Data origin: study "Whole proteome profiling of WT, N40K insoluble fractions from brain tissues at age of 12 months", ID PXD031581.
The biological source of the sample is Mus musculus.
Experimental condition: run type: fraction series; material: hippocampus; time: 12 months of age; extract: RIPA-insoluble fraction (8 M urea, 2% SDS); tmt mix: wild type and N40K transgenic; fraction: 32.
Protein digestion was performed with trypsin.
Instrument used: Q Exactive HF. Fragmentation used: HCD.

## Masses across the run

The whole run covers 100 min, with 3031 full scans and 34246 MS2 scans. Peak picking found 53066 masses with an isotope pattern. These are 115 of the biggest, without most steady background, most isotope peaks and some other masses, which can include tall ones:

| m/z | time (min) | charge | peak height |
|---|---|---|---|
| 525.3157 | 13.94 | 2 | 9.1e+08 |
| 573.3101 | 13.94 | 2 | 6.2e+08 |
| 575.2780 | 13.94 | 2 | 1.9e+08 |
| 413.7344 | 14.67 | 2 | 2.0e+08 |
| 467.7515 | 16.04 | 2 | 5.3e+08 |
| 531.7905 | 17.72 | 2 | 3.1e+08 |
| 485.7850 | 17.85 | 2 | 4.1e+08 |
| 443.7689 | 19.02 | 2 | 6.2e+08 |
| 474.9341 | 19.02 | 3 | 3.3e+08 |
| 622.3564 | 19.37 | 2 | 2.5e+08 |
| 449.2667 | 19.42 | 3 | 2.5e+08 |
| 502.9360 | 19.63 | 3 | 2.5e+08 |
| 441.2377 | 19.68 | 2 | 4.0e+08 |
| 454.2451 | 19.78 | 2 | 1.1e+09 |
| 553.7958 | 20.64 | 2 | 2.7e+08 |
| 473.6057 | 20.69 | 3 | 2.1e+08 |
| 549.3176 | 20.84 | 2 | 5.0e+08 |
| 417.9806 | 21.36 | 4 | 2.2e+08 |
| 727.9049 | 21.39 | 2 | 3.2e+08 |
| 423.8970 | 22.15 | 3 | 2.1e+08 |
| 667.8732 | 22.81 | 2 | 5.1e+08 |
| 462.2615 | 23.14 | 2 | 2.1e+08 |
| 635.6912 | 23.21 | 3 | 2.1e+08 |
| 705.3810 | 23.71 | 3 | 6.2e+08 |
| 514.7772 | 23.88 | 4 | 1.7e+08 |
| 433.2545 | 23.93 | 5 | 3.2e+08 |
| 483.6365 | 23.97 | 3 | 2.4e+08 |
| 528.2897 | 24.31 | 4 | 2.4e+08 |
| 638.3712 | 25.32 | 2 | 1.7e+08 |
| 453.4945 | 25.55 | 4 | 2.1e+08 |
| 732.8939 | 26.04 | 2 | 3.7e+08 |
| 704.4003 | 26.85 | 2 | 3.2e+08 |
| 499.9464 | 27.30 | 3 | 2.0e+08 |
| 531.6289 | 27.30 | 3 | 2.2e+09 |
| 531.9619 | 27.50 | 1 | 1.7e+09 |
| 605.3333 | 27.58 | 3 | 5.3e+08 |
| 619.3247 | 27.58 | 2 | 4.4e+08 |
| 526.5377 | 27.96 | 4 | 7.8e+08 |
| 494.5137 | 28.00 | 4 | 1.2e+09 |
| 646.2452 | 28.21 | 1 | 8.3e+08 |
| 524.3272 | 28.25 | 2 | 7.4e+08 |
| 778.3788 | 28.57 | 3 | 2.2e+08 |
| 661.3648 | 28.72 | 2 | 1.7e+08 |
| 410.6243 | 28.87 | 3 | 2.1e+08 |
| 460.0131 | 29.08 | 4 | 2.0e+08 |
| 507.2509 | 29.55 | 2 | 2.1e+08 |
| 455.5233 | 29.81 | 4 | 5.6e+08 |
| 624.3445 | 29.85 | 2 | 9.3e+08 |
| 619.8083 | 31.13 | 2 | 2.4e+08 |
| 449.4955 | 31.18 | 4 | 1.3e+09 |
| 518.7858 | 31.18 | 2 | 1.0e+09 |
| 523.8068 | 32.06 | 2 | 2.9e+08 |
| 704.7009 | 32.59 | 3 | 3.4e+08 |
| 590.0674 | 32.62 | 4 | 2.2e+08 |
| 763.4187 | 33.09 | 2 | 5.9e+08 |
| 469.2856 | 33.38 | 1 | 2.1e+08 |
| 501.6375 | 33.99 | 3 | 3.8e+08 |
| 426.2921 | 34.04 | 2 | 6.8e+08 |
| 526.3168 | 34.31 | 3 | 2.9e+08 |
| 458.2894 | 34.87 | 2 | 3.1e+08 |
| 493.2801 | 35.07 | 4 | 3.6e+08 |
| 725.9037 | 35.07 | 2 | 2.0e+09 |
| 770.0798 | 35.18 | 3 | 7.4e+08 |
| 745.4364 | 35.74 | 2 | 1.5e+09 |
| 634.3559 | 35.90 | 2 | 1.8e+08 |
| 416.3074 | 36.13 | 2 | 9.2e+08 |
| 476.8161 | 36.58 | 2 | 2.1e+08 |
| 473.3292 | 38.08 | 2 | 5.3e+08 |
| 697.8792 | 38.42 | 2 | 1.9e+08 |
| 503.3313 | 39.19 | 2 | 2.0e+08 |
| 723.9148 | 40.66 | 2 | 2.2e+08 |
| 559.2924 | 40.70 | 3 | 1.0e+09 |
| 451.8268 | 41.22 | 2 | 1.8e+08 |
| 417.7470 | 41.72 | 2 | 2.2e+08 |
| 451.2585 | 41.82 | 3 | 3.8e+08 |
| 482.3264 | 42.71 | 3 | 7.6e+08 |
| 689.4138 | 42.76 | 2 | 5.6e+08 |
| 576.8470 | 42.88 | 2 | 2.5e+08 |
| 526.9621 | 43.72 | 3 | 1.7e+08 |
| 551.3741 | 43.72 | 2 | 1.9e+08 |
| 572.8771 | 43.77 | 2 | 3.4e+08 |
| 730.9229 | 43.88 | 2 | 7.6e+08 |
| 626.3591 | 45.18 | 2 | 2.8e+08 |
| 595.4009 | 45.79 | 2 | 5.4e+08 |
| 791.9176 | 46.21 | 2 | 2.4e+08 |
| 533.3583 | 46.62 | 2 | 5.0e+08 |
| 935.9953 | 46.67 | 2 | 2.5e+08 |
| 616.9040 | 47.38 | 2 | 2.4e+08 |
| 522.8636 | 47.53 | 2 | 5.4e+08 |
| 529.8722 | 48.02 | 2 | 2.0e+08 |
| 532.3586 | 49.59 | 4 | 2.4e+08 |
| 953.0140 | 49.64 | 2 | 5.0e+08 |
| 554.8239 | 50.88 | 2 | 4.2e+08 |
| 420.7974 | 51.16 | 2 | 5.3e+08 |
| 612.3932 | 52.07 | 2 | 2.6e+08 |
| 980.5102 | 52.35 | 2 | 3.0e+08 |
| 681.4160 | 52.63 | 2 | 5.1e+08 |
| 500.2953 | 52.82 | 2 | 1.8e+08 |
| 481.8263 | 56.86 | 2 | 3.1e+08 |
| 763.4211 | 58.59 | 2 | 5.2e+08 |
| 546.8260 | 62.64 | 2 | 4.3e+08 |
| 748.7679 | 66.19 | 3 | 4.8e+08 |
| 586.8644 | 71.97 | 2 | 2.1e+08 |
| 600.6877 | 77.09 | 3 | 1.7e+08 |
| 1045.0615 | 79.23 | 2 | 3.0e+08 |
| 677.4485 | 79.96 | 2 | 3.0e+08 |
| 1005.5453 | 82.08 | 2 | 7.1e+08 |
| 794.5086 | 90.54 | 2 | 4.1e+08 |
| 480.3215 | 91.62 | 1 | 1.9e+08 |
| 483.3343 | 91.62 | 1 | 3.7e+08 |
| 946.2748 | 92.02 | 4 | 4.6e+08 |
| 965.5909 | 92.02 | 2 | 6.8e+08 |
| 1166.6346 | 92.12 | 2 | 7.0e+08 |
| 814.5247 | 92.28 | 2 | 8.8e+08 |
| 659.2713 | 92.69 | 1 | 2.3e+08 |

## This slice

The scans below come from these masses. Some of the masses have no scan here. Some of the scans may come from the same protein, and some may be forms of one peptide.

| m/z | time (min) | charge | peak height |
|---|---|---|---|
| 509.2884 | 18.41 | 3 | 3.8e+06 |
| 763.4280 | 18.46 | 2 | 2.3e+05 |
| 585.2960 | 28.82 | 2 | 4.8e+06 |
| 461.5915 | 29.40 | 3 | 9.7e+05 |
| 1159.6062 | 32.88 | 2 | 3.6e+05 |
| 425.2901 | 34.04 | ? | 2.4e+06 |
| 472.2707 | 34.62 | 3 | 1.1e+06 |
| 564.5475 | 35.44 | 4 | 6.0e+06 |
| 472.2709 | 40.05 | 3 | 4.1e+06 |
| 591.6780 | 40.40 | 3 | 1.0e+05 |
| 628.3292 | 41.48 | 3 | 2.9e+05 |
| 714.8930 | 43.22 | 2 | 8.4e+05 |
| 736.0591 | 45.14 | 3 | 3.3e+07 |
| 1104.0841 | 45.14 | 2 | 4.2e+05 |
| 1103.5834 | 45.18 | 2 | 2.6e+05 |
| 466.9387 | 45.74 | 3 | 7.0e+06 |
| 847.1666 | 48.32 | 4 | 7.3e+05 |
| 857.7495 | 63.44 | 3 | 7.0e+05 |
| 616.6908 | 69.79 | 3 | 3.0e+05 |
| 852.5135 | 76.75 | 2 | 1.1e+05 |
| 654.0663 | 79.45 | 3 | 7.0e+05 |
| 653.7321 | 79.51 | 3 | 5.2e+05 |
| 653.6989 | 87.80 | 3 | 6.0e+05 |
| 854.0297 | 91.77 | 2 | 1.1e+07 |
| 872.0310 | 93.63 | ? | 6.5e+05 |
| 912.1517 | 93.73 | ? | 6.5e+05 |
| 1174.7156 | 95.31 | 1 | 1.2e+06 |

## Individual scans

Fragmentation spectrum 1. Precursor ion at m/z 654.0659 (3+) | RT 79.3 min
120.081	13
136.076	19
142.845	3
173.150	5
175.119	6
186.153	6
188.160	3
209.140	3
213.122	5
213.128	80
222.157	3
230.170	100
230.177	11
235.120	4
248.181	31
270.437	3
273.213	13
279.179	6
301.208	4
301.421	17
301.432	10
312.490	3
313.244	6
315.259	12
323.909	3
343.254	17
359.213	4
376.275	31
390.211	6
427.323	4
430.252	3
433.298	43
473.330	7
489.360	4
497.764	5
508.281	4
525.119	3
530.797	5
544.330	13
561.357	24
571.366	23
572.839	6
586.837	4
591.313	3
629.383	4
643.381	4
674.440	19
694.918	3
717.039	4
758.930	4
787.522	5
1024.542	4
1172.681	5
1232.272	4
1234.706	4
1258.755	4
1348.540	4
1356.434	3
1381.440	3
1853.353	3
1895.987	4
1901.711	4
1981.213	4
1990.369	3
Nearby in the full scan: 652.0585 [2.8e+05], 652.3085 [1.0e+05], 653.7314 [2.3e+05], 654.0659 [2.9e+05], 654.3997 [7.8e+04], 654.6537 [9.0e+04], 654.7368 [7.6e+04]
Best candidate: [TMT6plex]-ILDRC[Carbamidomethyl]ATILLQGK[TMT6plex] selected as M+1 0.99
Source protein: Sodium/potassium-transporting ATPase subunit alpha-3 (Atp1a3, Q6PIC6)
Identified fragments: 230.17 -> whole tag | 315.26 -> a1 | 343.25 -> b1 | 376.28 -> y1 | 433.30 -> y2 | 544.33 -> y3-NH3 | 561.36 -> y3 | 571.37 -> b3 | 586.84 -> b8++ | 643.38 -> b9++ | 674.44 -> y4 | 694.92 -> y10++ | 787.52 -> y5

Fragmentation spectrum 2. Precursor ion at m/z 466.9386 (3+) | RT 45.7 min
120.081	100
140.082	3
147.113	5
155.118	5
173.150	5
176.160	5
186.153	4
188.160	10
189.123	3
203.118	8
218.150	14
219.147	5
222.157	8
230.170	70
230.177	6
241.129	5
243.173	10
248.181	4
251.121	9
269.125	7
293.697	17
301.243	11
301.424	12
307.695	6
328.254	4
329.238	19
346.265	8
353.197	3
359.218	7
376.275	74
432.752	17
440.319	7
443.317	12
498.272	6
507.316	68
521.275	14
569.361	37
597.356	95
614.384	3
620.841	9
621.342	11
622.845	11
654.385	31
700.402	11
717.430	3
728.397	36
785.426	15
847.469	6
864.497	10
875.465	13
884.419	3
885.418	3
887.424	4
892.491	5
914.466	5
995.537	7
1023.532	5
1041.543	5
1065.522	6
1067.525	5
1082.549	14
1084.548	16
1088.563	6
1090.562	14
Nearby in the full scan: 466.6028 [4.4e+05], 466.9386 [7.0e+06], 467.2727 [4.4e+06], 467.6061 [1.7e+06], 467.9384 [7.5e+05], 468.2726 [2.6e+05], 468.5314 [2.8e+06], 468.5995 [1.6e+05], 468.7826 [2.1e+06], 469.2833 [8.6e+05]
Best candidate: [TMT6plex]-VREMFMK[TMT6plex] 0.99
Source protein: NADH dehydrogenase [ubiquinone] 1 alpha subcomplex subunit 6 (Ndufa6, Q9CQZ5)
Identified fragments: 120.08 -> F immonium | 230.17 -> whole tag | 243.17 -> b2++ | 301.24 -> a1 | 307.70 -> b3++ | 329.24 -> b1 | 376.28 -> y1 | 507.32 -> y2 | 597.36 -> b3-NH3 | 614.38 -> b3 | 654.39 -> y3 | 728.40 -> b4-NH3 | 785.43 -> y4 | 864.50 -> a5 | 875.47 -> b5-NH3 | 892.49 -> b5 | 914.47 -> y5 | 995.54 -> a6 | 1023.53 -> b6

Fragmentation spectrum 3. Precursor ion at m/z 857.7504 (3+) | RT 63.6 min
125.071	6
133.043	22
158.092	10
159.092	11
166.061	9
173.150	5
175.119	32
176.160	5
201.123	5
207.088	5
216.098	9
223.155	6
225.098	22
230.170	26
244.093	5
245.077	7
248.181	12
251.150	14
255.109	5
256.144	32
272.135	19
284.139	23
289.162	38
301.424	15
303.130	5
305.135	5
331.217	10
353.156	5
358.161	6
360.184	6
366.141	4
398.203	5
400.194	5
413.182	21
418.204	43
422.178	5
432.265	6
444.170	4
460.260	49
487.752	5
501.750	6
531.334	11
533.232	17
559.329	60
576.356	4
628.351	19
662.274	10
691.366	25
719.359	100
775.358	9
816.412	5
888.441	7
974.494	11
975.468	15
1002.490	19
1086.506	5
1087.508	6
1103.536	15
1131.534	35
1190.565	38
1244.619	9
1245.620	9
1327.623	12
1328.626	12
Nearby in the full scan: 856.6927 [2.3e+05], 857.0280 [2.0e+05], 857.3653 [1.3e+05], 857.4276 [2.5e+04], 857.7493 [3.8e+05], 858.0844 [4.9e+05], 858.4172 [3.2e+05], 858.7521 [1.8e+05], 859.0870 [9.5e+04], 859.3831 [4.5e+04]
Best candidate: [TMT6plex]-TEVC[Carbamidomethyl]PWEIHSQSLLEDENR 0.99
Source protein: Metabotropic glycine receptor (Gpr158, Q8C419)
Identified fragments: 133.04 -> C(cam) immonium | 158.09 -> y1-NH3 | 159.09 -> W immonium | 175.12 -> y1 | 201.12 -> internal-SL | 207.09 -> internal-HS-H2O | 216.10 -> internal-SQ | 223.16 -> internal-IH-CO | 225.10 -> internal-HS | 230.17 -> whole tag | 244.09 -> internal-EN | 245.08 -> internal-ED | 251.15 -> internal-IH | 256.14 -> internal-PW-CO | 272.14 -> y2-NH3 | 284.14 -> internal-PW | 289.16 -> y2 | 303.13 -> internal-SQS | 331.22 -> b1 | 353.16 -> internal-HSQ | 358.16 -> internal-LED | 400.19 -> y3-H2O | 413.18 -> internal-PWE | 418.20 -> y3 | 432.27 -> a2 | 444.17 -> internal-C[Carbamidomethyl]PW | 460.26 -> b2 | 531.33 -> a3 | 533.23 -> y4 | 559.33 -> b3 | 662.27 -> y5 | 691.37 -> a4 | 719.36 -> b4 | 775.36 -> y6 | 816.41 -> b5 | 888.44 -> y7 | 974.49 -> a6 | 975.47 -> y8 | 1002.49 -> b6 | 1086.51 -> y9-NH3 | 1087.51 -> y9-NH3 13C | 1103.54 -> y9 | 1131.53 -> b7 | 1190.57 -> y10 | 1244.62 -> b8 | 1245.62 -> b8 13C | 1327.62 -> y11 | 1328.63 -> y11 13C

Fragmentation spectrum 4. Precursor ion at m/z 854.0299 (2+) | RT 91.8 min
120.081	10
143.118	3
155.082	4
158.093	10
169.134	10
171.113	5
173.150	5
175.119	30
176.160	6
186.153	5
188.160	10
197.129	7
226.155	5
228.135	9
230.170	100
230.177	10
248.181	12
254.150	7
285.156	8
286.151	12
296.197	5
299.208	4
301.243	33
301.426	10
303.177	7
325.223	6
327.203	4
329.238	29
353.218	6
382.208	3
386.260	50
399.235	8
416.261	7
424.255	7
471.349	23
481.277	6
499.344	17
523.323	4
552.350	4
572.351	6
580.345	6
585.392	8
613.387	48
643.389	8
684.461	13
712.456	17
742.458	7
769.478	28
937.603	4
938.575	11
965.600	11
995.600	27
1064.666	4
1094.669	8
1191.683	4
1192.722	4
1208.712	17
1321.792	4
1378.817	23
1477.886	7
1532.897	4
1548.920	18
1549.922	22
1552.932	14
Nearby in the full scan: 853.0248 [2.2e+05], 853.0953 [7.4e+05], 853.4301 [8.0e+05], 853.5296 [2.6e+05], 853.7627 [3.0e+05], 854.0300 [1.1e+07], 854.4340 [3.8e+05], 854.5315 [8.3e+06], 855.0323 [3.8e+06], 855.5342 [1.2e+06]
Best candidate: [TMT6plex]-VGINVGPVVAGVIGAR 0.99
Source protein: Adenylate cyclase type 1 (Adcy1, O88444)
Identified fragments: 143.12 -> internal-GI-CO | 155.08 -> internal-GP | 158.09 -> y1-NH3 | 169.13 -> internal-PV-CO | 171.11 -> internal-GI | 175.12 -> y1 | 197.13 -> internal-PV | 228.14 -> internal-IN | 230.17 -> whole tag | 254.15 -> internal-VGP | 285.16 -> internal-GIN | 286.15 -> y3-NH3 | 296.20 -> internal-PVV | 301.24 -> a1 | 303.18 -> y3 | 327.20 -> internal-INV | 329.24 -> b1 | 353.22 -> internal-VGPV | 386.26 -> b2 | 399.24 -> y4-NH3 | 416.26 -> y4 | 424.26 -> internal-PVVAG | 471.35 -> a3 | 499.34 -> b3 | 523.32 -> internal-PVVAGV | 572.35 -> y6 | 585.39 -> a4 | 613.39 -> b4 | 643.39 -> y7 | 684.46 -> a5 | 712.46 -> b5 | 742.46 -> y8 | 769.48 -> b6 | 937.60 -> a8 | 938.58 -> y10 | 965.60 -> b8 | 995.60 -> y11 | 1064.67 -> b9 | 1094.67 -> y12 | 1191.68 -> y13-NH3 | 1192.72 -> b11 | 1208.71 -> y13 | 1321.79 -> y14 | 1378.82 -> y15

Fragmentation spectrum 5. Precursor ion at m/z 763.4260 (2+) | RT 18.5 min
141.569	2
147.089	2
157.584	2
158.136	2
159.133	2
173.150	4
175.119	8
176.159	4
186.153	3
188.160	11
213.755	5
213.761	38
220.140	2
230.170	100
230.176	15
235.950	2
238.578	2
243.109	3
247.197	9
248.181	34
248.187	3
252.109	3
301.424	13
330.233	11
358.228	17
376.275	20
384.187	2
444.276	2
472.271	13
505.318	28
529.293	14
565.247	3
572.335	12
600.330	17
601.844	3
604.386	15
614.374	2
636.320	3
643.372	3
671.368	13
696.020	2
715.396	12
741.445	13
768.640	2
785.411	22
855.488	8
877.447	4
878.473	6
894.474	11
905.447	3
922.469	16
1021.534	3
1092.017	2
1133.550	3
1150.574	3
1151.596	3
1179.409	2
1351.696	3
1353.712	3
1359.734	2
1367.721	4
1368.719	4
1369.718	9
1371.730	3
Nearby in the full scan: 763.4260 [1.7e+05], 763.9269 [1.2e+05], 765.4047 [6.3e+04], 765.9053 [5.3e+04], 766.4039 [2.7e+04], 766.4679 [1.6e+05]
Best candidate: [TMT6plex]-QNGAANHVEK[TMT6plex] 0.99
Source protein: Sodium/potassium/calcium exchanger 2 (Slc24a2, Q8BUN9)
Identified fragments: 230.17 -> whole tag | 243.11 -> internal-NGA | 330.23 -> a1 | 358.23 -> b1 | 376.28 -> y1 | 444.28 -> a2 | 472.27 -> b2 | 505.32 -> y2 | 529.29 -> b3 | 572.34 -> a4 | 600.33 -> b4 | 604.39 -> y3 | 643.37 -> a5 | 671.37 -> b5 | 741.45 -> y4 | 785.41 -> b6 | 855.49 -> y5 | 894.47 -> a7 | 905.45 -> b7-NH3 | 922.47 -> b7 | 1021.53 -> b8 | 1133.55 -> b9-NH3 | 1150.57 -> b9 | 1151.60 -> y9-NH3

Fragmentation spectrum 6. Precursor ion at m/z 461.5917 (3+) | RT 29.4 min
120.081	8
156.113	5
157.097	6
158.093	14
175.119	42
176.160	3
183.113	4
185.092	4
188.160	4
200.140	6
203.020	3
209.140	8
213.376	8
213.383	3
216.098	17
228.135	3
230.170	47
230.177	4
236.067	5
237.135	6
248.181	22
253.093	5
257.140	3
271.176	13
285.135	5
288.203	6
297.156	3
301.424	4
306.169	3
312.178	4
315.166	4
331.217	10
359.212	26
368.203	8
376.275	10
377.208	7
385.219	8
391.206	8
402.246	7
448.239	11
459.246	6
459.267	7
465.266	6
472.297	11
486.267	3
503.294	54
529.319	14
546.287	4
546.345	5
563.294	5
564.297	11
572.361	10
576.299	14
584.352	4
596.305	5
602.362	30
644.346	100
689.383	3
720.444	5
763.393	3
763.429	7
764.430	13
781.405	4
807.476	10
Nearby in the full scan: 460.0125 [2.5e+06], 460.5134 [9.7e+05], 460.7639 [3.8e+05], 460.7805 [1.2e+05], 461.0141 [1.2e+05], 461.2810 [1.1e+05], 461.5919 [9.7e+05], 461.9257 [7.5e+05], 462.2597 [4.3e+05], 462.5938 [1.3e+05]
Best candidate: [TMT6plex]-ELGDHVTNLR 0.99
Source protein: Ferritin heavy chain (Fth1, P09528)
Identified fragments: 158.09 -> y1-NH3 | 175.12 -> y1 | 200.14 -> internal-NL-CO | 209.14 -> internal-HV-CO | 216.10 -> internal-TN | 228.14 -> internal-NL | 230.17 -> whole tag | 237.14 -> internal-HV | 253.09 -> internal-DH | 271.18 -> y2-NH3 | 288.20 -> y2 | 297.16 -> internal-VTN-H2O | 315.17 -> internal-VTN | 331.22 -> a1 | 359.21 -> b1 | 385.22 -> y3-NH3 | 391.21 -> b5++ | 402.25 -> y3 | 472.30 -> b2 | 486.27 -> y4-NH3 | 503.29 -> y4 | 529.32 -> b3 | 584.35 -> y5-H2O | 602.36 -> y5 | 644.35 -> b4 | 763.39 -> b5-H2O | 781.41 -> b5

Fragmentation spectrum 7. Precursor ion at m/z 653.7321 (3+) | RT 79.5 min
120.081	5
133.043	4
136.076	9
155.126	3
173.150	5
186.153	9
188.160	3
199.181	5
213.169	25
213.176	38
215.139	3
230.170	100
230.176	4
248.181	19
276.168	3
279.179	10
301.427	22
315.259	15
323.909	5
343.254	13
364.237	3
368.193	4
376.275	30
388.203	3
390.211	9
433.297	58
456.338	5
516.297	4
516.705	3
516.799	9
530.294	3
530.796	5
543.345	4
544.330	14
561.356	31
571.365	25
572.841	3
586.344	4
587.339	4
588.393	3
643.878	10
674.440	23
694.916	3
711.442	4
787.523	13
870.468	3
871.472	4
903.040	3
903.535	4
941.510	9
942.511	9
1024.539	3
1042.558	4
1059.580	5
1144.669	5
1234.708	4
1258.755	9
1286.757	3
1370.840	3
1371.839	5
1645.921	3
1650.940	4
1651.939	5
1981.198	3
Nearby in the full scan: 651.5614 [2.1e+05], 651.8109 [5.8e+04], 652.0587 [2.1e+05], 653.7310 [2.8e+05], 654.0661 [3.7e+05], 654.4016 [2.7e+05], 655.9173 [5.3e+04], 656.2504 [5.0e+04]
Best candidate: [TMT6plex]-ILDRC[Carbamidomethyl]ATILLQGK[TMT6plex] 0.99
Source protein: Sodium/potassium-transporting ATPase subunit alpha-3 (Atp1a3, Q6PIC6)
Identified fragments: 133.04 -> C(cam) immonium | 230.17 -> whole tag | 315.26 -> a1 | 343.25 -> b1 | 364.24 -> b4++ | 376.28 -> y1 | 433.30 -> y2 | 456.34 -> b2 | 530.29 -> b7++ | 543.35 -> y3-H2O | 544.33 -> y3-NH3 | 561.36 -> y3 | 571.37 -> b3 | 674.44 -> y4 | 694.92 -> y10++ | 787.52 -> y5 | 870.47 -> b5-NH3 | 941.51 -> b6-NH3 | 942.51 -> b6-NH3 13C | 1042.56 -> b7-NH3 | 1059.58 -> b7

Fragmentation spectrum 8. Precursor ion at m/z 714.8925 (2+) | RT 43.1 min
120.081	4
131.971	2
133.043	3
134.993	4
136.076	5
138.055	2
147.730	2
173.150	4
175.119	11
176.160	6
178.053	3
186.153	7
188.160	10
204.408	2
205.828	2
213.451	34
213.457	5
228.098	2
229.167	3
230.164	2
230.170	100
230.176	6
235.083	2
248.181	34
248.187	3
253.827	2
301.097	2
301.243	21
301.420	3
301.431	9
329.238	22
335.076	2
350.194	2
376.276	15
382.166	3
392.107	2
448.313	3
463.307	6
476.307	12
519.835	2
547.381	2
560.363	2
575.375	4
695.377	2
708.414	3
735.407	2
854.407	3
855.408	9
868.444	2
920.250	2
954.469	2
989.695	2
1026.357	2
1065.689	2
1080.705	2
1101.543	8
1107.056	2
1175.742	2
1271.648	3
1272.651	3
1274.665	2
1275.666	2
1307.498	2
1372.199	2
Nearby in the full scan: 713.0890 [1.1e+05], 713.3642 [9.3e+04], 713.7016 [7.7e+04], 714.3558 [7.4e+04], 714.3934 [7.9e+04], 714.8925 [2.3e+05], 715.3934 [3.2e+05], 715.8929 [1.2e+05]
Best candidate: [TMT6plex]-VFVC[Carbamidomethyl]C[Carbamidomethyl]ASK[TMT6plex] 0.75
Source protein: Ephrin-A3 (Efna3, A0A0G2JGE9), if the peptide is right
Identified fragments: 120.08 -> F immonium | 133.04 -> C(cam) immonium | 230.17 -> whole tag | 301.24 -> a1 | 329.24 -> b1 | 376.28 -> y1 | 392.11 -> internal-C[Carbamidomethyl]C[Carbamidomethyl]A | 448.31 -> a2 | 463.31 -> y2 | 476.31 -> b2 | 547.38 -> a3 | 575.38 -> b3 | 735.41 -> b4 | 854.41 -> y5

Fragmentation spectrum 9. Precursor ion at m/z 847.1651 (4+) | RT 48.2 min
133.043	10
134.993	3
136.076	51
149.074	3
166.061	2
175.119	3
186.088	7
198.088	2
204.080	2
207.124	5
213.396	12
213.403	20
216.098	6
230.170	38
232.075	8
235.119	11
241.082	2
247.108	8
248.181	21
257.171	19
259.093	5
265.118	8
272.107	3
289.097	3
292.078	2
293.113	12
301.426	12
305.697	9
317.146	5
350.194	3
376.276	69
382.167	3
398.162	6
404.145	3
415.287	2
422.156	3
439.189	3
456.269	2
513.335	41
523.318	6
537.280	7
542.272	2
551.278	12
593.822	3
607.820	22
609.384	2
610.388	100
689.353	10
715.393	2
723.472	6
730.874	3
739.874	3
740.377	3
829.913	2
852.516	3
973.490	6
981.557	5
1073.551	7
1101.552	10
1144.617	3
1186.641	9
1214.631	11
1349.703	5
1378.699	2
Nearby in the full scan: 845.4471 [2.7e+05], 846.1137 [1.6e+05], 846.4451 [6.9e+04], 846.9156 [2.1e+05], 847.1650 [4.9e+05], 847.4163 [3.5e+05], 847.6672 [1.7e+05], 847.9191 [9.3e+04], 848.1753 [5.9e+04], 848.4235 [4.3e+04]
Best candidate: [TMT6plex]-AREENGSQLYTTNMC[Carbamidomethyl]AGQYEELPHK[TMT6plex] selected as M+1 0.85; alternatively [TMT6plex]-AREENGSQLYTTN[Deamidated]MC[Carbamidomethyl]AGQYEELPHK[TMT6plex] 0.10
Either deamidation, or the instrument picked a heavier isotope.
Source protein: Metabotropic glycine receptor (Gpr158, Q8C419)
Identified fragments, taking the likeliest candidate: 133.04 -> C(cam) immonium | 136.08 -> Y immonium | 186.09 -> internal-GQ | 198.09 -> internal-SQ-H2O | 204.08 -> internal-C[Carbamidomethyl]A-CO | 207.12 -> internal-PH-CO | 216.10 -> internal-SQ | 230.17 -> whole tag | 232.08 -> internal-C[Carbamidomethyl]A | 235.12 -> internal-PH | 241.08 -> internal-EE-H2O | 247.11 -> internal-YT-H2O | 257.17 -> y2++ | 259.09 -> internal-EE | 265.12 -> internal-YT | 289.10 -> internal-C[Carbamidomethyl]AG | 292.08 -> internal-MC[Carbamidomethyl] | 293.11 -> internal-YE | 305.70 -> y3++ | 317.15 -> internal-TTN | 376.28 -> y1 | 404.15 -> internal-YEE-H2O | 422.16 -> internal-YEE | 513.34 -> y2 | 542.27 -> b8-H2O++ | 551.28 -> b8++ | 607.82 -> b9++ | 610.39 -> y3 | 689.35 -> b10++ | 715.39 -> b4 | 723.47 -> y4 | 730.87 -> b11-H2O++ | 739.87 -> b11++ | 740.38 -> b11++ 13C | 852.52 -> y5 | 973.49 -> b7 | 981.56 -> y6 | 1073.55 -> a8 | 1101.55 -> b8 | 1144.62 -> y7 | 1186.64 -> a9 | 1214.63 -> b9

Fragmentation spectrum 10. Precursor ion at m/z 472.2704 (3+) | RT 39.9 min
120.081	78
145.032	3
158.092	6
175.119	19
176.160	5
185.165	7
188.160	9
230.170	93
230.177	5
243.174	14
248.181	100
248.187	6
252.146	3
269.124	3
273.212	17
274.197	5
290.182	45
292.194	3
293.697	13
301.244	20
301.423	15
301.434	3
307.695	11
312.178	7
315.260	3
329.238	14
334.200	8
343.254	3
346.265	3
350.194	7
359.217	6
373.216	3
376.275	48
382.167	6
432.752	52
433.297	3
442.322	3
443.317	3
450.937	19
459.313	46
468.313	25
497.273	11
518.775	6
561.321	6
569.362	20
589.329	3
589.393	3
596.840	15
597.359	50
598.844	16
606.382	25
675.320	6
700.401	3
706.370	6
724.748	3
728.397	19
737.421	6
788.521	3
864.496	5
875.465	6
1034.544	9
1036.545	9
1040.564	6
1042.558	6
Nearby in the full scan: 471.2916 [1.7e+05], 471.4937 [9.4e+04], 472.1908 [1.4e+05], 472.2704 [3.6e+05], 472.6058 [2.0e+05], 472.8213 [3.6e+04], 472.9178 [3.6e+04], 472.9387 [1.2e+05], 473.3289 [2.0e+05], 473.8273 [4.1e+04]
Relative to scan 2, this peptide measures about 16.00 Da heavier. Shared peaks include scan 2's b1, b2++, b3++ and y1.
Best candidate: [TMT6plex]-VREMFM[Oxidation]K[TMT6plex] 0.98
Source protein: NADH dehydrogenase [ubiquinone] 1 alpha subcomplex subunit 6 (Ndufa6, Q9CQZ5)
Identified fragments: 120.08 -> F immonium | 230.17 -> whole tag | 243.17 -> b2++ | 301.24 -> a1 | 307.70 -> b3++ | 329.24 -> b1 | 373.22 -> b4++ | 376.28 -> y1 | 450.94 -> precursor-CH4SO+++ | 459.31 -> y2-CH4SO | 468.31 -> b2-NH3 | 597.36 -> b3-NH3 | 606.38 -> y3-CH4SO | 728.40 -> b4-NH3 | 737.42 -> y4-CH4SO | 875.47 -> b5-NH3

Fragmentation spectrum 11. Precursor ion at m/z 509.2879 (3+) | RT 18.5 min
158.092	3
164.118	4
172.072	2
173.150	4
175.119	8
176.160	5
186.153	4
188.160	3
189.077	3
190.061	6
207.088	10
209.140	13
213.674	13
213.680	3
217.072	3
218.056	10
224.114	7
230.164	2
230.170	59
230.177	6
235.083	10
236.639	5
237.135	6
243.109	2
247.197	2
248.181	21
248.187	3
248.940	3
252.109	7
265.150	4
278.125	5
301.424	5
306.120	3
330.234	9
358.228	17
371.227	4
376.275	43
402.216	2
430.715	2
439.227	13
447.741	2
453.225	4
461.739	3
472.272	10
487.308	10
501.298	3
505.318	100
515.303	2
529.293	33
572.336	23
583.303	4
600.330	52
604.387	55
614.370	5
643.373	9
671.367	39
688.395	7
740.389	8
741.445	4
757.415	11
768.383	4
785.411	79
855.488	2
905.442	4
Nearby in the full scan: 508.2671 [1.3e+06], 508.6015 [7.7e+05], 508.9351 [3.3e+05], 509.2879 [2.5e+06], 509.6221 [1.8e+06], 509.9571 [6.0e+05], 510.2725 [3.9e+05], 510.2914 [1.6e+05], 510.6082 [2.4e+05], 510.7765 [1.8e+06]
Same neutral mass as scan 5, in a different charge state and at about the same time. Recurring here: scan 5's b4, b5, b6, y1, y2, y3, y4 and y5.
Best candidate: [TMT6plex]-QNGAANHVEK[TMT6plex] 0.99
Source protein: Sodium/potassium/calcium exchanger 2 (Slc24a2, Q8BUN9)
Identified fragments: 172.07 -> internal-NG | 209.14 -> internal-HV-CO | 224.11 -> internal-NH-CO | 230.17 -> whole tag | 237.14 -> internal-HV | 243.11 -> internal-NGA | 252.11 -> internal-NH | 330.23 -> a1 | 358.23 -> b1 | 371.23 -> y4++ | 376.28 -> y1 | 453.23 -> b7-NH3++ | 461.74 -> b7++ | 472.27 -> b2 | 487.31 -> y2-H2O | 501.30 -> a3 | 505.32 -> y2 | 529.29 -> b3 | 572.34 -> a4 | 583.30 -> b4-NH3 | 600.33 -> b4 | 604.39 -> y3 | 643.37 -> a5 | 671.37 -> b5 | 741.45 -> y4 | 757.42 -> a6 | 768.38 -> b6-NH3 | 785.41 -> b6 | 855.49 -> y5 | 905.44 -> b7-NH3

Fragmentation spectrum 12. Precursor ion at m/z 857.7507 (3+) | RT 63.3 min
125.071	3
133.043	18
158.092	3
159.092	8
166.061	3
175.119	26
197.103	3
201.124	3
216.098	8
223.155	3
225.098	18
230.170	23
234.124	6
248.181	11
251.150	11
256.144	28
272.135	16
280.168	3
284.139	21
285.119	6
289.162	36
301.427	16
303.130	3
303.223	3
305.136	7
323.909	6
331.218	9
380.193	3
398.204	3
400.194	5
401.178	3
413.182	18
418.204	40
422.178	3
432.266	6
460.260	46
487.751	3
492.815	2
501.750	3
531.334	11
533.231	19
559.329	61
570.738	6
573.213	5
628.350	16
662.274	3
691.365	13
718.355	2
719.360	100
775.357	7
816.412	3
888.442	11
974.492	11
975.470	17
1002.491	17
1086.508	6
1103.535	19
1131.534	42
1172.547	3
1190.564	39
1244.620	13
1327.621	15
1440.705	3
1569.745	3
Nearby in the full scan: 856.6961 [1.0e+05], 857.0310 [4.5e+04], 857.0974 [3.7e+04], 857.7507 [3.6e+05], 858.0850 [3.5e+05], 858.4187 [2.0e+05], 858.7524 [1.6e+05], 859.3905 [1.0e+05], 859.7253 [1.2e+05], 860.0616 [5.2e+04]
Same precursor as scan 3 and at about the same time. Recurring here: scan 3's y4, y5, y6, y7, y8, y9, y10 and y11.
Best candidate: [TMT6plex]-TEVC[Carbamidomethyl]PWEIHSQSLLEDENR 0.99
Source protein: Metabotropic glycine receptor (Gpr158, Q8C419)
Identified fragments: 133.04 -> C(cam) immonium | 158.09 -> y1-NH3 | 159.09 -> W immonium | 175.12 -> y1 | 197.10 -> internal-HS-CO | 201.12 -> internal-SL | 216.10 -> internal-SQ | 223.16 -> internal-IH-CO | 225.10 -> internal-HS | 230.17 -> whole tag | 251.15 -> internal-IH | 256.14 -> internal-PW-CO | 272.14 -> y2-NH3 | 284.14 -> internal-PW | 285.12 -> internal-SQS-H2O | 289.16 -> y2 | 303.13 -> internal-SQS | 303.22 -> a1 | 331.22 -> b1 | 380.19 -> internal-EIH | 400.19 -> y3-H2O | 401.18 -> y3-NH3 | 413.18 -> internal-PWE | 418.20 -> y3 | 432.27 -> a2 | 460.26 -> b2 | 531.33 -> a3 | 533.23 -> y4 | 559.33 -> b3 | 573.21 -> internal-C[Carbamidomethyl]PWE | 662.27 -> y5 | 691.37 -> a4 | 719.36 -> b4 | 775.36 -> y6 | 816.41 -> b5 | 888.44 -> y7 | 974.49 -> a6 | 975.47 -> y8 | 1002.49 -> b6 | 1086.51 -> y9-NH3 | 1103.54 -> y9 | 1131.53 -> b7 | 1172.55 -> y10-H2O | 1190.56 -> y10 | 1244.62 -> b8 | 1327.62 -> y11 | 1440.71 -> y12 | 1569.75 -> y13

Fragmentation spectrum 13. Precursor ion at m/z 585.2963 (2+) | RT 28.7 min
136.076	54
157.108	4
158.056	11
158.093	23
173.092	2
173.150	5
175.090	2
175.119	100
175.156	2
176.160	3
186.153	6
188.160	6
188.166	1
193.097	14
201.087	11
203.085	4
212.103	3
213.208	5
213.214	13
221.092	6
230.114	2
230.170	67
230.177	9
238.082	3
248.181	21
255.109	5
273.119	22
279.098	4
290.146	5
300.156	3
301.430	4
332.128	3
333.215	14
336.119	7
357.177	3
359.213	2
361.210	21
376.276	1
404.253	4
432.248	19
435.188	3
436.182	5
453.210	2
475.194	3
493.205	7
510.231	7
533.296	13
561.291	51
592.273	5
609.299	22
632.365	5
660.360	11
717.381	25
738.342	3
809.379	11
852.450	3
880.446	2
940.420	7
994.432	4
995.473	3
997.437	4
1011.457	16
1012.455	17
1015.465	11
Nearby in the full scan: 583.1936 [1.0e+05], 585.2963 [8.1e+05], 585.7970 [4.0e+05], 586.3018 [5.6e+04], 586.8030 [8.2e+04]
Best candidate: [TMT6plex]-MAEVGYDR 0.99
Source protein: cGMP-dependent 3',5'-cyclic phosphodiesterase (Pde2a, Q922S4)
Identified fragments: 136.08 -> Y immonium | 157.11 -> y1-H2O | 158.09 -> y1-NH3 | 173.09 -> internal-AE-CO | 175.12 -> y1 | 193.10 -> internal-GY-CO | 201.09 -> internal-AE | 221.09 -> internal-GY | 230.17 -> whole tag | 273.12 -> y2-NH3 | 279.10 -> internal-YD | 290.15 -> y2 | 300.16 -> internal-AEV | 333.22 -> a1 | 336.12 -> internal-GYD | 357.18 -> internal-AEVG | 361.21 -> b1 | 404.25 -> a2 | 432.25 -> b2 | 435.19 -> internal-VGYD | 436.18 -> y3-NH3 | 453.21 -> y3 | 493.21 -> y4-NH3 | 510.23 -> y4 | 533.30 -> a3 | 561.29 -> b3 | 592.27 -> y5-NH3 | 609.30 -> y5 | 632.37 -> a4 | 660.36 -> b4 | 717.38 -> b5 | 738.34 -> y6 | 809.38 -> y7 | 852.45 -> a6 | 880.45 -> b6 | 995.47 -> b7

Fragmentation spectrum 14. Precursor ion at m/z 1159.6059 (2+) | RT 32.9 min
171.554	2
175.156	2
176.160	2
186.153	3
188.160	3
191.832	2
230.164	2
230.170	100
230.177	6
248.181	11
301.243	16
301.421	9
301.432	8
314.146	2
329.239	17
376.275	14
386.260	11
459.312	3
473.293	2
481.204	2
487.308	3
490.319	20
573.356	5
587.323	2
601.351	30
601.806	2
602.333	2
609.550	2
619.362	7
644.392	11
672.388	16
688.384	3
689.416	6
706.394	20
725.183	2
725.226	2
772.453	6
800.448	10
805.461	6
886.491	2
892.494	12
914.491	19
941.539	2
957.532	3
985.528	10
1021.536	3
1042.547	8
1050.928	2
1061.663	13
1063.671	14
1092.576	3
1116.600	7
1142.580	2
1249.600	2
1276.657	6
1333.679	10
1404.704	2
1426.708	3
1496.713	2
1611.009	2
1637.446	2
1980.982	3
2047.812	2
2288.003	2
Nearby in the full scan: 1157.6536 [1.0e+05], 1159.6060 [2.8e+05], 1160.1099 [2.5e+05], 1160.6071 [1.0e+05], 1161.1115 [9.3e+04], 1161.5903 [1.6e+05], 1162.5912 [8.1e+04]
Best candidate: [TMT6plex]-VGTNAQNAGPSAESVSENK[TMT6plex] 0.99
Source protein: Roquin-2 (Rc3h2, P0C090)
Identified fragments: 230.17 -> whole tag | 301.24 -> a1 | 314.15 -> internal-NAQ | 329.24 -> b1 | 376.28 -> y1 | 386.26 -> b2 | 459.31 -> a3 | 473.29 -> y2-NH3 | 487.31 -> b3 | 490.32 -> y2 | 573.36 -> a4 | 601.35 -> b4 | 602.33 -> y3-NH3 | 619.36 -> y3 | 644.39 -> a5 | 672.39 -> b5 | 688.38 -> y4-H2O | 706.39 -> y4 | 772.45 -> a6 | 800.45 -> b6 | 805.46 -> y5 | 886.49 -> a7 | 892.49 -> y6 | 914.49 -> b7 | 957.53 -> a8 | 985.53 -> b8 | 1021.54 -> y7 | 1042.55 -> b9 | 1092.58 -> y8 | 1276.66 -> y10 | 1333.68 -> y11 | 1426.71 -> b13 | 1496.71 -> b14-NH3

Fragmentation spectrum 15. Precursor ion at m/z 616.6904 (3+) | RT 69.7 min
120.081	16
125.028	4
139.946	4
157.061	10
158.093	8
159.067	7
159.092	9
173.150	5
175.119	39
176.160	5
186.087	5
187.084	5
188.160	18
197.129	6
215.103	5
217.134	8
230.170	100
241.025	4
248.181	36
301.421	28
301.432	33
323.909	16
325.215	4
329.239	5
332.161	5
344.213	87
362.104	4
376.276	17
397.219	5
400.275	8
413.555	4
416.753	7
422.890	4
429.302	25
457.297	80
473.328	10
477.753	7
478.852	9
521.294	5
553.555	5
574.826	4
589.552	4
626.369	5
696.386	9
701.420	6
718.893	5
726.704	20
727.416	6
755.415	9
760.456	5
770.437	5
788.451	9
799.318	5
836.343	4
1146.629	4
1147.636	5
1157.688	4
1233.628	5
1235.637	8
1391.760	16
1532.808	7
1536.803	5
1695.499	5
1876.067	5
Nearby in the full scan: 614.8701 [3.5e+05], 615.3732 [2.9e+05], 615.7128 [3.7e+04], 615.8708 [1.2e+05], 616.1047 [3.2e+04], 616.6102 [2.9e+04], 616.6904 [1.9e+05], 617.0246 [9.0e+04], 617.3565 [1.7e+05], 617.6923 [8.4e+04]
Best candidate: [TMT6plex]-NLPFSVENK[TMT6plex]WR 0.98
Source protein: Cytochrome c oxidase subunit 7C, mitochondrial (Cox7c, P17665)
Identified fragments: 120.08 -> F immonium | 158.09 -> y1-NH3 | 159.09 -> W immonium | 175.12 -> y1 | 230.17 -> whole tag | 332.16 -> internal-PFS | 344.21 -> b1 | 416.75 -> y4++ | 429.30 -> a2 | 457.30 -> b2 | 696.39 -> y9++ | 701.42 -> b4 | 760.46 -> a5 | 770.44 -> b5-H2O | 788.45 -> b5 | 1147.64 -> y7 | 1391.76 -> y9

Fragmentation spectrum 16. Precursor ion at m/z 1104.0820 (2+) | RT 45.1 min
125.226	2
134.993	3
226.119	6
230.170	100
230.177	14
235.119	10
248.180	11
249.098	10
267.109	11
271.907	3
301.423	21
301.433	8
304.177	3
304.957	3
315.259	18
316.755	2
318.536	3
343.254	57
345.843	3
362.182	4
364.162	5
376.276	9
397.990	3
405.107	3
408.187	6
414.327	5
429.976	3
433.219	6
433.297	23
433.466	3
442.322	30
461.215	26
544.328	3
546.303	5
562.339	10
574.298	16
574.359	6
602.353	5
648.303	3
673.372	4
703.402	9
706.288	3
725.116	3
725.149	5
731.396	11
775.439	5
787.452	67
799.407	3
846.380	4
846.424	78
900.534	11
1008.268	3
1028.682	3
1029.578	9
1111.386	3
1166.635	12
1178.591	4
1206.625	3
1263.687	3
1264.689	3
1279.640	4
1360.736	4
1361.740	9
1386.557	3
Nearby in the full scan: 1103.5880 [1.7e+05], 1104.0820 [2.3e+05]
Best candidate: [TMT6plex]-LVC[Carbamidomethyl]EDPPHELPQEGK[TMT6plex] selected as M+1 0.99
Source protein: cGMP-dependent 3',5'-cyclic phosphodiesterase (Pde2a, Q922S4)
Identified fragments: 226.12 -> internal-PQ | 230.17 -> whole tag | 235.12 -> internal-PH | 249.10 -> internal-HE-H2O | 267.11 -> internal-HE | 315.26 -> a1 | 343.25 -> b1 | 364.16 -> internal-PHE | 376.28 -> y1 | 405.11 -> internal-C[Carbamidomethyl]ED | 414.33 -> a2 | 433.30 -> y2 | 442.32 -> b2 | 461.22 -> internal-PPHE | 544.33 -> y3-H2O | 562.34 -> y3 | 574.30 -> internal-PPHEL | 574.36 -> a3 | 602.35 -> b3 | 673.37 -> y4-NH3 | 703.40 -> a4 | 731.40 -> b4 | 787.45 -> y5 | 846.42 -> b5 | 900.53 -> y6 | 1029.58 -> y7 | 1166.64 -> y8 | 1263.69 -> y9 | 1264.69 -> y9 13C | 1360.74 -> y10 | 1361.74 -> y10 13C

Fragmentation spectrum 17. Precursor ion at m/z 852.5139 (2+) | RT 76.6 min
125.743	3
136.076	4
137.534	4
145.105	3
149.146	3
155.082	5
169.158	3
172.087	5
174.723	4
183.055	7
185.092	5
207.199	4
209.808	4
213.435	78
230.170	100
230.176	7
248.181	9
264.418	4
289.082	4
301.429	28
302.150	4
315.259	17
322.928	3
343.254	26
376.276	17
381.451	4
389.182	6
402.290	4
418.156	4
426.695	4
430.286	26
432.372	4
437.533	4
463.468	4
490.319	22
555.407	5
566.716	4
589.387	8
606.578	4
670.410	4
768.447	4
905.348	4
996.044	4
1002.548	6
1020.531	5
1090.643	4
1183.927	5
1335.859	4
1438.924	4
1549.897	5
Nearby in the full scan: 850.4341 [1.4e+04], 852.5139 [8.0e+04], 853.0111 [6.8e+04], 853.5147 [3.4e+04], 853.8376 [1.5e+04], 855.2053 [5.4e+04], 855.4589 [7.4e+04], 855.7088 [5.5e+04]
Best candidate: [TMT6plex]-LSPSPGFSLVNK[TMT6plex] 0.90
Source protein: Protocadherin gamma B5 (Pcdhgb5, Q91XX5)
Identified fragments: 230.17 -> whole tag | 302.15 -> internal-PGF | 315.26 -> a1 | 343.25 -> b1 | 376.28 -> y1 | 389.18 -> internal-SPGF | 402.29 -> a2 | 430.29 -> b2 | 490.32 -> y2 | 589.39 -> y3 | 768.45 -> b6 | 1002.55 -> b8 | 1090.64 -> y8

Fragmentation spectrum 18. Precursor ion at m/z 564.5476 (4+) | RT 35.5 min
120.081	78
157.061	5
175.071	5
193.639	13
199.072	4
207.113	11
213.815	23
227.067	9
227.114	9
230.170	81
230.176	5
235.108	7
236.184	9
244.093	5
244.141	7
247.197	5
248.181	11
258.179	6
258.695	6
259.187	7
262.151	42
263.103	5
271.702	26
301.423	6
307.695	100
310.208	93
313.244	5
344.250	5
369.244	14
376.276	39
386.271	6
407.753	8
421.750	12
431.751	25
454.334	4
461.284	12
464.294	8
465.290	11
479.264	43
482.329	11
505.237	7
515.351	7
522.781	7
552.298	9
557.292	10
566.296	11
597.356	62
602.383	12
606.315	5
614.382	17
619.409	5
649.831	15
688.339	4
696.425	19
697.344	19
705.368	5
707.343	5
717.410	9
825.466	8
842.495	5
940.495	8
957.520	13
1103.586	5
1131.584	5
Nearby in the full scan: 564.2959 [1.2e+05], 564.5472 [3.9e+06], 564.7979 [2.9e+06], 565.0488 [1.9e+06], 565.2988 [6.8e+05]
Best candidate: [TMT6plex]-RLDVEDSSFDQDSRK[TMT6plex] 0.99
Source protein: Actin-binding LIM protein 2 (Ablim2, Q8BL65)
Identified fragments: 120.08 -> F immonium | 157.06 -> internal-SS-H2O | 175.07 -> internal-SS | 193.64 -> b1++ | 207.11 -> internal-SF-CO | 230.17 -> whole tag | 235.11 -> internal-SF | 244.09 -> internal-DQ | 244.14 -> internal-SR | 258.18 -> y2-NH3++ | 263.10 -> internal-FD | 307.70 -> b3++ | 310.21 -> y3++ | 376.28 -> y1 | 386.27 -> b1 | 421.75 -> b5++ | 431.75 -> y5++ | 479.26 -> b6++ | 482.33 -> b2-NH3 | 515.35 -> y2-NH3 | 522.78 -> b7++ | 557.29 -> b8-H2O++ | 566.30 -> b8++ | 597.36 -> b3-NH3 | 602.38 -> y3-NH3 | 606.32 -> y8++ | 614.38 -> b3 | 619.41 -> y3 | 649.83 -> y9++ | 688.34 -> b10-H2O++ | 696.43 -> b4-NH3 | 697.34 -> b10++ | 707.34 -> y10++ | 717.41 -> y4-NH3 | 825.47 -> b5-NH3 | 842.50 -> b5 | 940.50 -> b6-NH3 | 957.52 -> b6 | 1103.59 -> a8 | 1131.58 -> b8

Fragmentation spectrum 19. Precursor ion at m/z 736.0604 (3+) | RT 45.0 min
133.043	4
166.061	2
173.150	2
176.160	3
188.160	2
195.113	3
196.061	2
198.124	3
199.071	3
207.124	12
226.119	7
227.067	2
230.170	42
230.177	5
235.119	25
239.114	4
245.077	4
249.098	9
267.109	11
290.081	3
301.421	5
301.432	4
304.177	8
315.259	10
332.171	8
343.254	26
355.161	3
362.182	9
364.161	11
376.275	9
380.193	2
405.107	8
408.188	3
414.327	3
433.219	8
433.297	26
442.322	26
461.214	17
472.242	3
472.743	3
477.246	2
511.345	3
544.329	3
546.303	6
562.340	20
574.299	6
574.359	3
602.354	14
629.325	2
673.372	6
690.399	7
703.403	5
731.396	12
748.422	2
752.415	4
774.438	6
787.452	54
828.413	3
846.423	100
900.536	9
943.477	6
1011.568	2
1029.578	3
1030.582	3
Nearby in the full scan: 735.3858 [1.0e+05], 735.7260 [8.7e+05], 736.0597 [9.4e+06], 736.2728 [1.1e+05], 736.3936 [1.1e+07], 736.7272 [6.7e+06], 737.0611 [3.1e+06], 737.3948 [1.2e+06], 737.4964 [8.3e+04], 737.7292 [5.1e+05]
Best candidate: [TMT6plex]-LVC[Carbamidomethyl]EDPPHELPQEGK[TMT6plex] 0.99
Source protein: cGMP-dependent 3',5'-cyclic phosphodiesterase (Pde2a, Q922S4)
Identified fragments: 133.04 -> C(cam) immonium | 195.11 -> internal-PP | 198.12 -> internal-PQ-CO | 207.12 -> internal-PH-CO | 226.12 -> internal-PQ | 227.07 -> internal-ED-H2O | 230.17 -> whole tag | 235.12 -> internal-PH | 239.11 -> internal-HE-CO | 245.08 -> internal-ED | 249.10 -> internal-HE-H2O | 267.11 -> internal-HE | 290.08 -> internal-C[Carbamidomethyl]E | 315.26 -> a1 | 332.17 -> internal-PPH | 343.25 -> b1 | 355.16 -> internal-PQE | 362.18 -> internal-HEL-H2O | 364.16 -> internal-PHE | 376.28 -> y1 | 380.19 -> internal-HEL | 405.11 -> internal-C[Carbamidomethyl]ED | 414.33 -> a2 | 433.30 -> y2 | 442.32 -> b2 | 461.21 -> internal-PPHE | 477.25 -> internal-PHEL | 544.33 -> y3-H2O | 562.34 -> y3 | 574.30 -> internal-PPHEL | 574.36 -> a3 | 602.35 -> b3 | 673.37 -> y4-NH3 | 690.40 -> y4 | 703.40 -> a4 | 731.40 -> b4 | 787.45 -> y5 | 828.41 -> b5-H2O | 846.42 -> b5 | 900.54 -> y6 | 943.48 -> b6 | 1011.57 -> y7-H2O | 1029.58 -> y7 | 1030.58 -> y7 13C

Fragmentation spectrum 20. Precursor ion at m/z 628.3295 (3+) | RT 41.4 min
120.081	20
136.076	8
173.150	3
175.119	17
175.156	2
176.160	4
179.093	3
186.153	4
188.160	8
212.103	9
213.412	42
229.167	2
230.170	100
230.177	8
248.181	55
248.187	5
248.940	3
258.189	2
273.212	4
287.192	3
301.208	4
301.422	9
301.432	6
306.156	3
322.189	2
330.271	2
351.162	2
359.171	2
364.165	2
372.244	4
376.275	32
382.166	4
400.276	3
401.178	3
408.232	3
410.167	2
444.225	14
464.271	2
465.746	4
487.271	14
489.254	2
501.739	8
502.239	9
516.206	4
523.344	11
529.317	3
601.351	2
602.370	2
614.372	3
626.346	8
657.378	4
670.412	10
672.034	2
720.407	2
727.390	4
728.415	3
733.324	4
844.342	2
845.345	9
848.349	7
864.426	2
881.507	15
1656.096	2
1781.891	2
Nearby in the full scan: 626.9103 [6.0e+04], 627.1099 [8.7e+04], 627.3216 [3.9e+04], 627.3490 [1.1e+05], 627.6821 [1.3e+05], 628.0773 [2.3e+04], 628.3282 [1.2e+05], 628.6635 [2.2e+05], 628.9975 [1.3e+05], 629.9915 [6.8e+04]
Best candidate: [TMT6plex]-AADREDDPNFFK[TMT6plex] 0.99
Source protein: Glutamate dehydrogenase 1, mitochondrial (Glud1, P26443)
Identified fragments: 120.08 -> F immonium | 230.17 -> whole tag | 273.21 -> a1 | 301.21 -> b1 | 322.19 -> b4++ | 359.17 -> internal-PNF | 372.24 -> b2 | 376.28 -> y1 | 401.18 -> internal-DRE | 444.23 -> b6++ | 487.27 -> b3 | 501.74 -> b7++ | 502.24 -> b7++ 13C | 516.21 -> internal-DRED | 523.34 -> y2 | 626.35 -> b4-NH3 | 670.41 -> y3 | 881.51 -> y5

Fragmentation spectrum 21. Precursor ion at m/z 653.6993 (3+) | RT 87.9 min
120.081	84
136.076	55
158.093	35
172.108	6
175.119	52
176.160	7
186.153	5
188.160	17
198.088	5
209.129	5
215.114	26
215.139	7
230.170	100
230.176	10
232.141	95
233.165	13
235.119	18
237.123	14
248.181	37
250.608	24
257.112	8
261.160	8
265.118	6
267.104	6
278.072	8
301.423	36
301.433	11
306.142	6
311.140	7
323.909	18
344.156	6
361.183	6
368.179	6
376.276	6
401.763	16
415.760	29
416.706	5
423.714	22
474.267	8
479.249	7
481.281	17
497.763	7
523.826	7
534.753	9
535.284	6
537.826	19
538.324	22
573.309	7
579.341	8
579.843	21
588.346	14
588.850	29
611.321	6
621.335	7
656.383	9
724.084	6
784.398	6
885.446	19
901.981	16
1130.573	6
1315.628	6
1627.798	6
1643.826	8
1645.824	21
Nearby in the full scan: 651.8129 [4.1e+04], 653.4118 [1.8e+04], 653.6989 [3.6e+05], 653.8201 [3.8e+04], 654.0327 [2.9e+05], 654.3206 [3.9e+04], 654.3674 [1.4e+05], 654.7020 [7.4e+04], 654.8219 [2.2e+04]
Best candidate: [TMT6plex]-GK[TMT6plex]GEMLTYFLEGR 0.99
Source protein: Adenylate cyclase type 1 (Adcy1, O88444)
Identified fragments: 120.08 -> F immonium | 136.08 -> Y immonium | 158.09 -> y1-NH3 | 175.12 -> y1 | 215.11 -> y2-NH3 | 215.14 -> internal-LT | 230.17 -> whole tag | 232.14 -> y2 | 233.17 -> internal-FL-CO | 237.12 -> internal-TY-CO | 261.16 -> internal-FL | 265.12 -> internal-TY | 311.14 -> internal-YF | 344.16 -> y3-NH3 | 361.18 -> y3 | 415.76 -> b4++ | 474.27 -> y4 | 481.28 -> b5++ | 537.83 -> b6++ | 538.32 -> b6++ 13C | 579.34 -> b7-H2O++ | 588.35 -> b7++ | 621.34 -> y5 | 784.40 -> y6 | 885.45 -> y7 | 1315.63 -> y11

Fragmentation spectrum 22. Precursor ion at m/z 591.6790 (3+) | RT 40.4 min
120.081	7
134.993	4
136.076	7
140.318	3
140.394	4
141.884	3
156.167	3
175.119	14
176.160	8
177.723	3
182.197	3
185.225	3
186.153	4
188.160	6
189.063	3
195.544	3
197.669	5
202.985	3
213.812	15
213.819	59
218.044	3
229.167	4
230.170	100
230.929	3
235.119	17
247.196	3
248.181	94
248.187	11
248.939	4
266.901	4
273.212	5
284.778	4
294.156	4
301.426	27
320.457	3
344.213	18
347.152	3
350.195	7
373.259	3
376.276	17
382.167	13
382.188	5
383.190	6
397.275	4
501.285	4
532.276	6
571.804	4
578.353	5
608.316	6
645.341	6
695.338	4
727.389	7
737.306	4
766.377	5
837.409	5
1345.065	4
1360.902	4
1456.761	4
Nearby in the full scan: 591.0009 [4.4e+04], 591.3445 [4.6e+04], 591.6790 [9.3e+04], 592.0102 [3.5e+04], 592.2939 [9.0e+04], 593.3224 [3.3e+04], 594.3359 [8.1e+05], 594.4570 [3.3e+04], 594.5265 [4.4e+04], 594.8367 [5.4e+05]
Best candidate: [TMT6plex]-NMGYAAK[TMT6plex]AMK[TMT6plex] selected as M+1 0.90
Source protein: Charged multivesicular body protein 4b (Chmp4b, Q9D8B3)
Identified fragments: 136.08 -> Y immonium | 230.17 -> whole tag | 344.21 -> b1 | 376.28 -> y1 | 532.28 -> b3 | 578.35 -> y3 | 695.34 -> b4 | 766.38 -> b5 | 837.41 -> b6

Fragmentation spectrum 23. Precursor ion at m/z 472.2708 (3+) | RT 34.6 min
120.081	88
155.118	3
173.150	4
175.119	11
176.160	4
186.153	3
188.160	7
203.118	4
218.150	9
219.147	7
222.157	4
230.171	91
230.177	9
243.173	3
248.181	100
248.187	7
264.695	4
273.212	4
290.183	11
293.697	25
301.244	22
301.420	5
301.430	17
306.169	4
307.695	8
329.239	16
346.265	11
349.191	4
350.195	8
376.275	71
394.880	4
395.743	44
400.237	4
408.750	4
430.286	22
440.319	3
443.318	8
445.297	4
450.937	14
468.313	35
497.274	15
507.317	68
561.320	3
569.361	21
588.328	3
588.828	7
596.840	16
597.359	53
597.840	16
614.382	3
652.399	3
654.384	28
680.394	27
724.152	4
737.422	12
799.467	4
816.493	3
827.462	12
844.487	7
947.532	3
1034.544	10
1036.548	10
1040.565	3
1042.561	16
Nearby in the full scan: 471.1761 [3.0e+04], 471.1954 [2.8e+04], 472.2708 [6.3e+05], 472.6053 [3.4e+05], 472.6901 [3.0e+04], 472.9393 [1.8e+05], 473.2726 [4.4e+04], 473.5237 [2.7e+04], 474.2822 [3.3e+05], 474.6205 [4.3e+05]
The same precursor as scan 10, but 5 min earlier. A modification may sit on another residue here, which would move the fragments between the two sites. The peaks in common include that scan's b1, b2++, b3++ and y1.
Best candidate: [TMT6plex]-VREM[Oxidation]FMK[TMT6plex] 0.98
Source protein: NADH dehydrogenase [ubiquinone] 1 alpha subcomplex subunit 6 (Ndufa6, Q9CQZ5)
Identified fragments: 120.08 -> F immonium | 230.17 -> whole tag | 243.17 -> b2++ | 301.24 -> a1 | 307.70 -> b3++ | 329.24 -> b1 | 376.28 -> y1 | 450.94 -> precursor-CH4SO+++ | 468.31 -> b2-NH3 | 507.32 -> y2 | 597.36 -> b3-NH3 | 614.38 -> b3 | 654.38 -> y3 | 737.42 -> y4-CH4SO | 844.49 -> b5-CH4SO

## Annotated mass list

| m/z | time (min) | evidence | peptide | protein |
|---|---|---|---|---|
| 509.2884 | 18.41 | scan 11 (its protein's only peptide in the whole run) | [TMT6plex]-QNGAANHVEK[TMT6plex] | Slc24a2 (rests on one peptide) |
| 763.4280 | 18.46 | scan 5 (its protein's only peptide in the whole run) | [TMT6plex]-QNGAANHVEK[TMT6plex] | Slc24a2 (rests on one peptide) |
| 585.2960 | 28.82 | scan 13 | [TMT6plex]-MAEVGYDR | Pde2a |
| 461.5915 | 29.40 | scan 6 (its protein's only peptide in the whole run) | [TMT6plex]-ELGDHVTNLR | Fth1 (rests on one peptide) |
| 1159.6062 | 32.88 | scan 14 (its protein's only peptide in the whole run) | [TMT6plex]-VGTNAQNAGPSAESVSENK[TMT6plex] | Rc3h2 (rests on one peptide) |
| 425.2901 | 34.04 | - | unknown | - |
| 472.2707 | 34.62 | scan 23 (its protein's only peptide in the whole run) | [TMT6plex]-VREM[Oxidation]FMK[TMT6plex] | Ndufa6 (rests on one peptide) |
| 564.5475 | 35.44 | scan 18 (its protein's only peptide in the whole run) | [TMT6plex]-RLDVEDSSFDQDSRK[TMT6plex] | Ablim2 (rests on one peptide) |
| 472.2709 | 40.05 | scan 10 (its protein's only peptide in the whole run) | [TMT6plex]-VREMFM[Oxidation]K[TMT6plex] | Ndufa6 (rests on one peptide) |
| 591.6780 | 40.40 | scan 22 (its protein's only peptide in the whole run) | [TMT6plex]-NMGYAAK[TMT6plex]AMK[TMT6plex] selected as M+1 | Chmp4b (rests on one peptide) |
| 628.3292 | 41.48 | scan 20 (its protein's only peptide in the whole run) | [TMT6plex]-AADREDDPNFFK[TMT6plex] | Glud1 (rests on one peptide) |
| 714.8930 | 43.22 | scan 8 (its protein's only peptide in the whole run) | [TMT6plex]-VFVC[Carbamidomethyl]C[Carbamidomethyl]ASK[TMT6plex] (uncertain) | Efna3, if the peptide is right (rests on one peptide) |
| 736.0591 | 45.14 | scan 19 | [TMT6plex]-LVC[Carbamidomethyl]EDPPHELPQEGK[TMT6plex] | Pde2a |
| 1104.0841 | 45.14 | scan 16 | [TMT6plex]-LVC[Carbamidomethyl]EDPPHELPQEGK[TMT6plex] selected as M+1 | Pde2a |
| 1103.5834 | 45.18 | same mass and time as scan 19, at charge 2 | [TMT6plex]-LVC[Carbamidomethyl]EDPPHELPQEGK[TMT6plex] | Pde2a |
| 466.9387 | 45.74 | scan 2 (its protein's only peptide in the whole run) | [TMT6plex]-VREMFMK[TMT6plex] | Ndufa6 (rests on one peptide) |
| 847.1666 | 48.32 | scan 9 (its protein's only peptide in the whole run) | [TMT6plex]-AREENGSQLYTTNMC[Carbamidomethyl]AGQYEELPHK[TMT6plex] selected as M+1 | Gpr158 (rests on one peptide) |
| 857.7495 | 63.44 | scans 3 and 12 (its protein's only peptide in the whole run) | [TMT6plex]-TEVC[Carbamidomethyl]PWEIHSQSLLEDENR | Gpr158 (rests on one peptide) |
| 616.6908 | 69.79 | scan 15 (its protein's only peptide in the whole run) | [TMT6plex]-NLPFSVENK[TMT6plex]WR | Cox7c (rests on one peptide) |
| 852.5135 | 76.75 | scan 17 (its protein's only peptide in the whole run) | [TMT6plex]-LSPSPGFSLVNK[TMT6plex] | Pcdhgb5 (rests on one peptide) |
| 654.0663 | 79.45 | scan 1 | [TMT6plex]-ILDRC[Carbamidomethyl]ATILLQGK[TMT6plex] selected as M+1 | Atp1a3 |
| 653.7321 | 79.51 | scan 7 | [TMT6plex]-ILDRC[Carbamidomethyl]ATILLQGK[TMT6plex] | Atp1a3 |
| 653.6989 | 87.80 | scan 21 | [TMT6plex]-GK[TMT6plex]GEMLTYFLEGR | Adcy1 |
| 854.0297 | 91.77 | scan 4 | [TMT6plex]-VGINVGPVVAGVIGAR | Adcy1 |
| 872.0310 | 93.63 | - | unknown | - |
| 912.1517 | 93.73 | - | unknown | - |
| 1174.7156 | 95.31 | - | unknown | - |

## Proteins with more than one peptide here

- Scans 3, 9 and 12: 2 peptides of Metabotropic glycine receptor (Gpr158, Q8C419). These scans cover residues 1063-1081 and 1093-1117 of its 1200 residues.
- Scans 4 and 21: 2 peptides of Adenylate cyclase type 1 (Adcy1, O88444). These scans cover residues 976-991 and 1044-1056 of its 1118 residues.
- Scans 13, 16 and 19: 2 peptides of cGMP-dependent 3',5'-cyclic phosphodiesterase (Pde2a, Q922S4). These scans cover residues 90-104 and 782-789 of its 939 residues.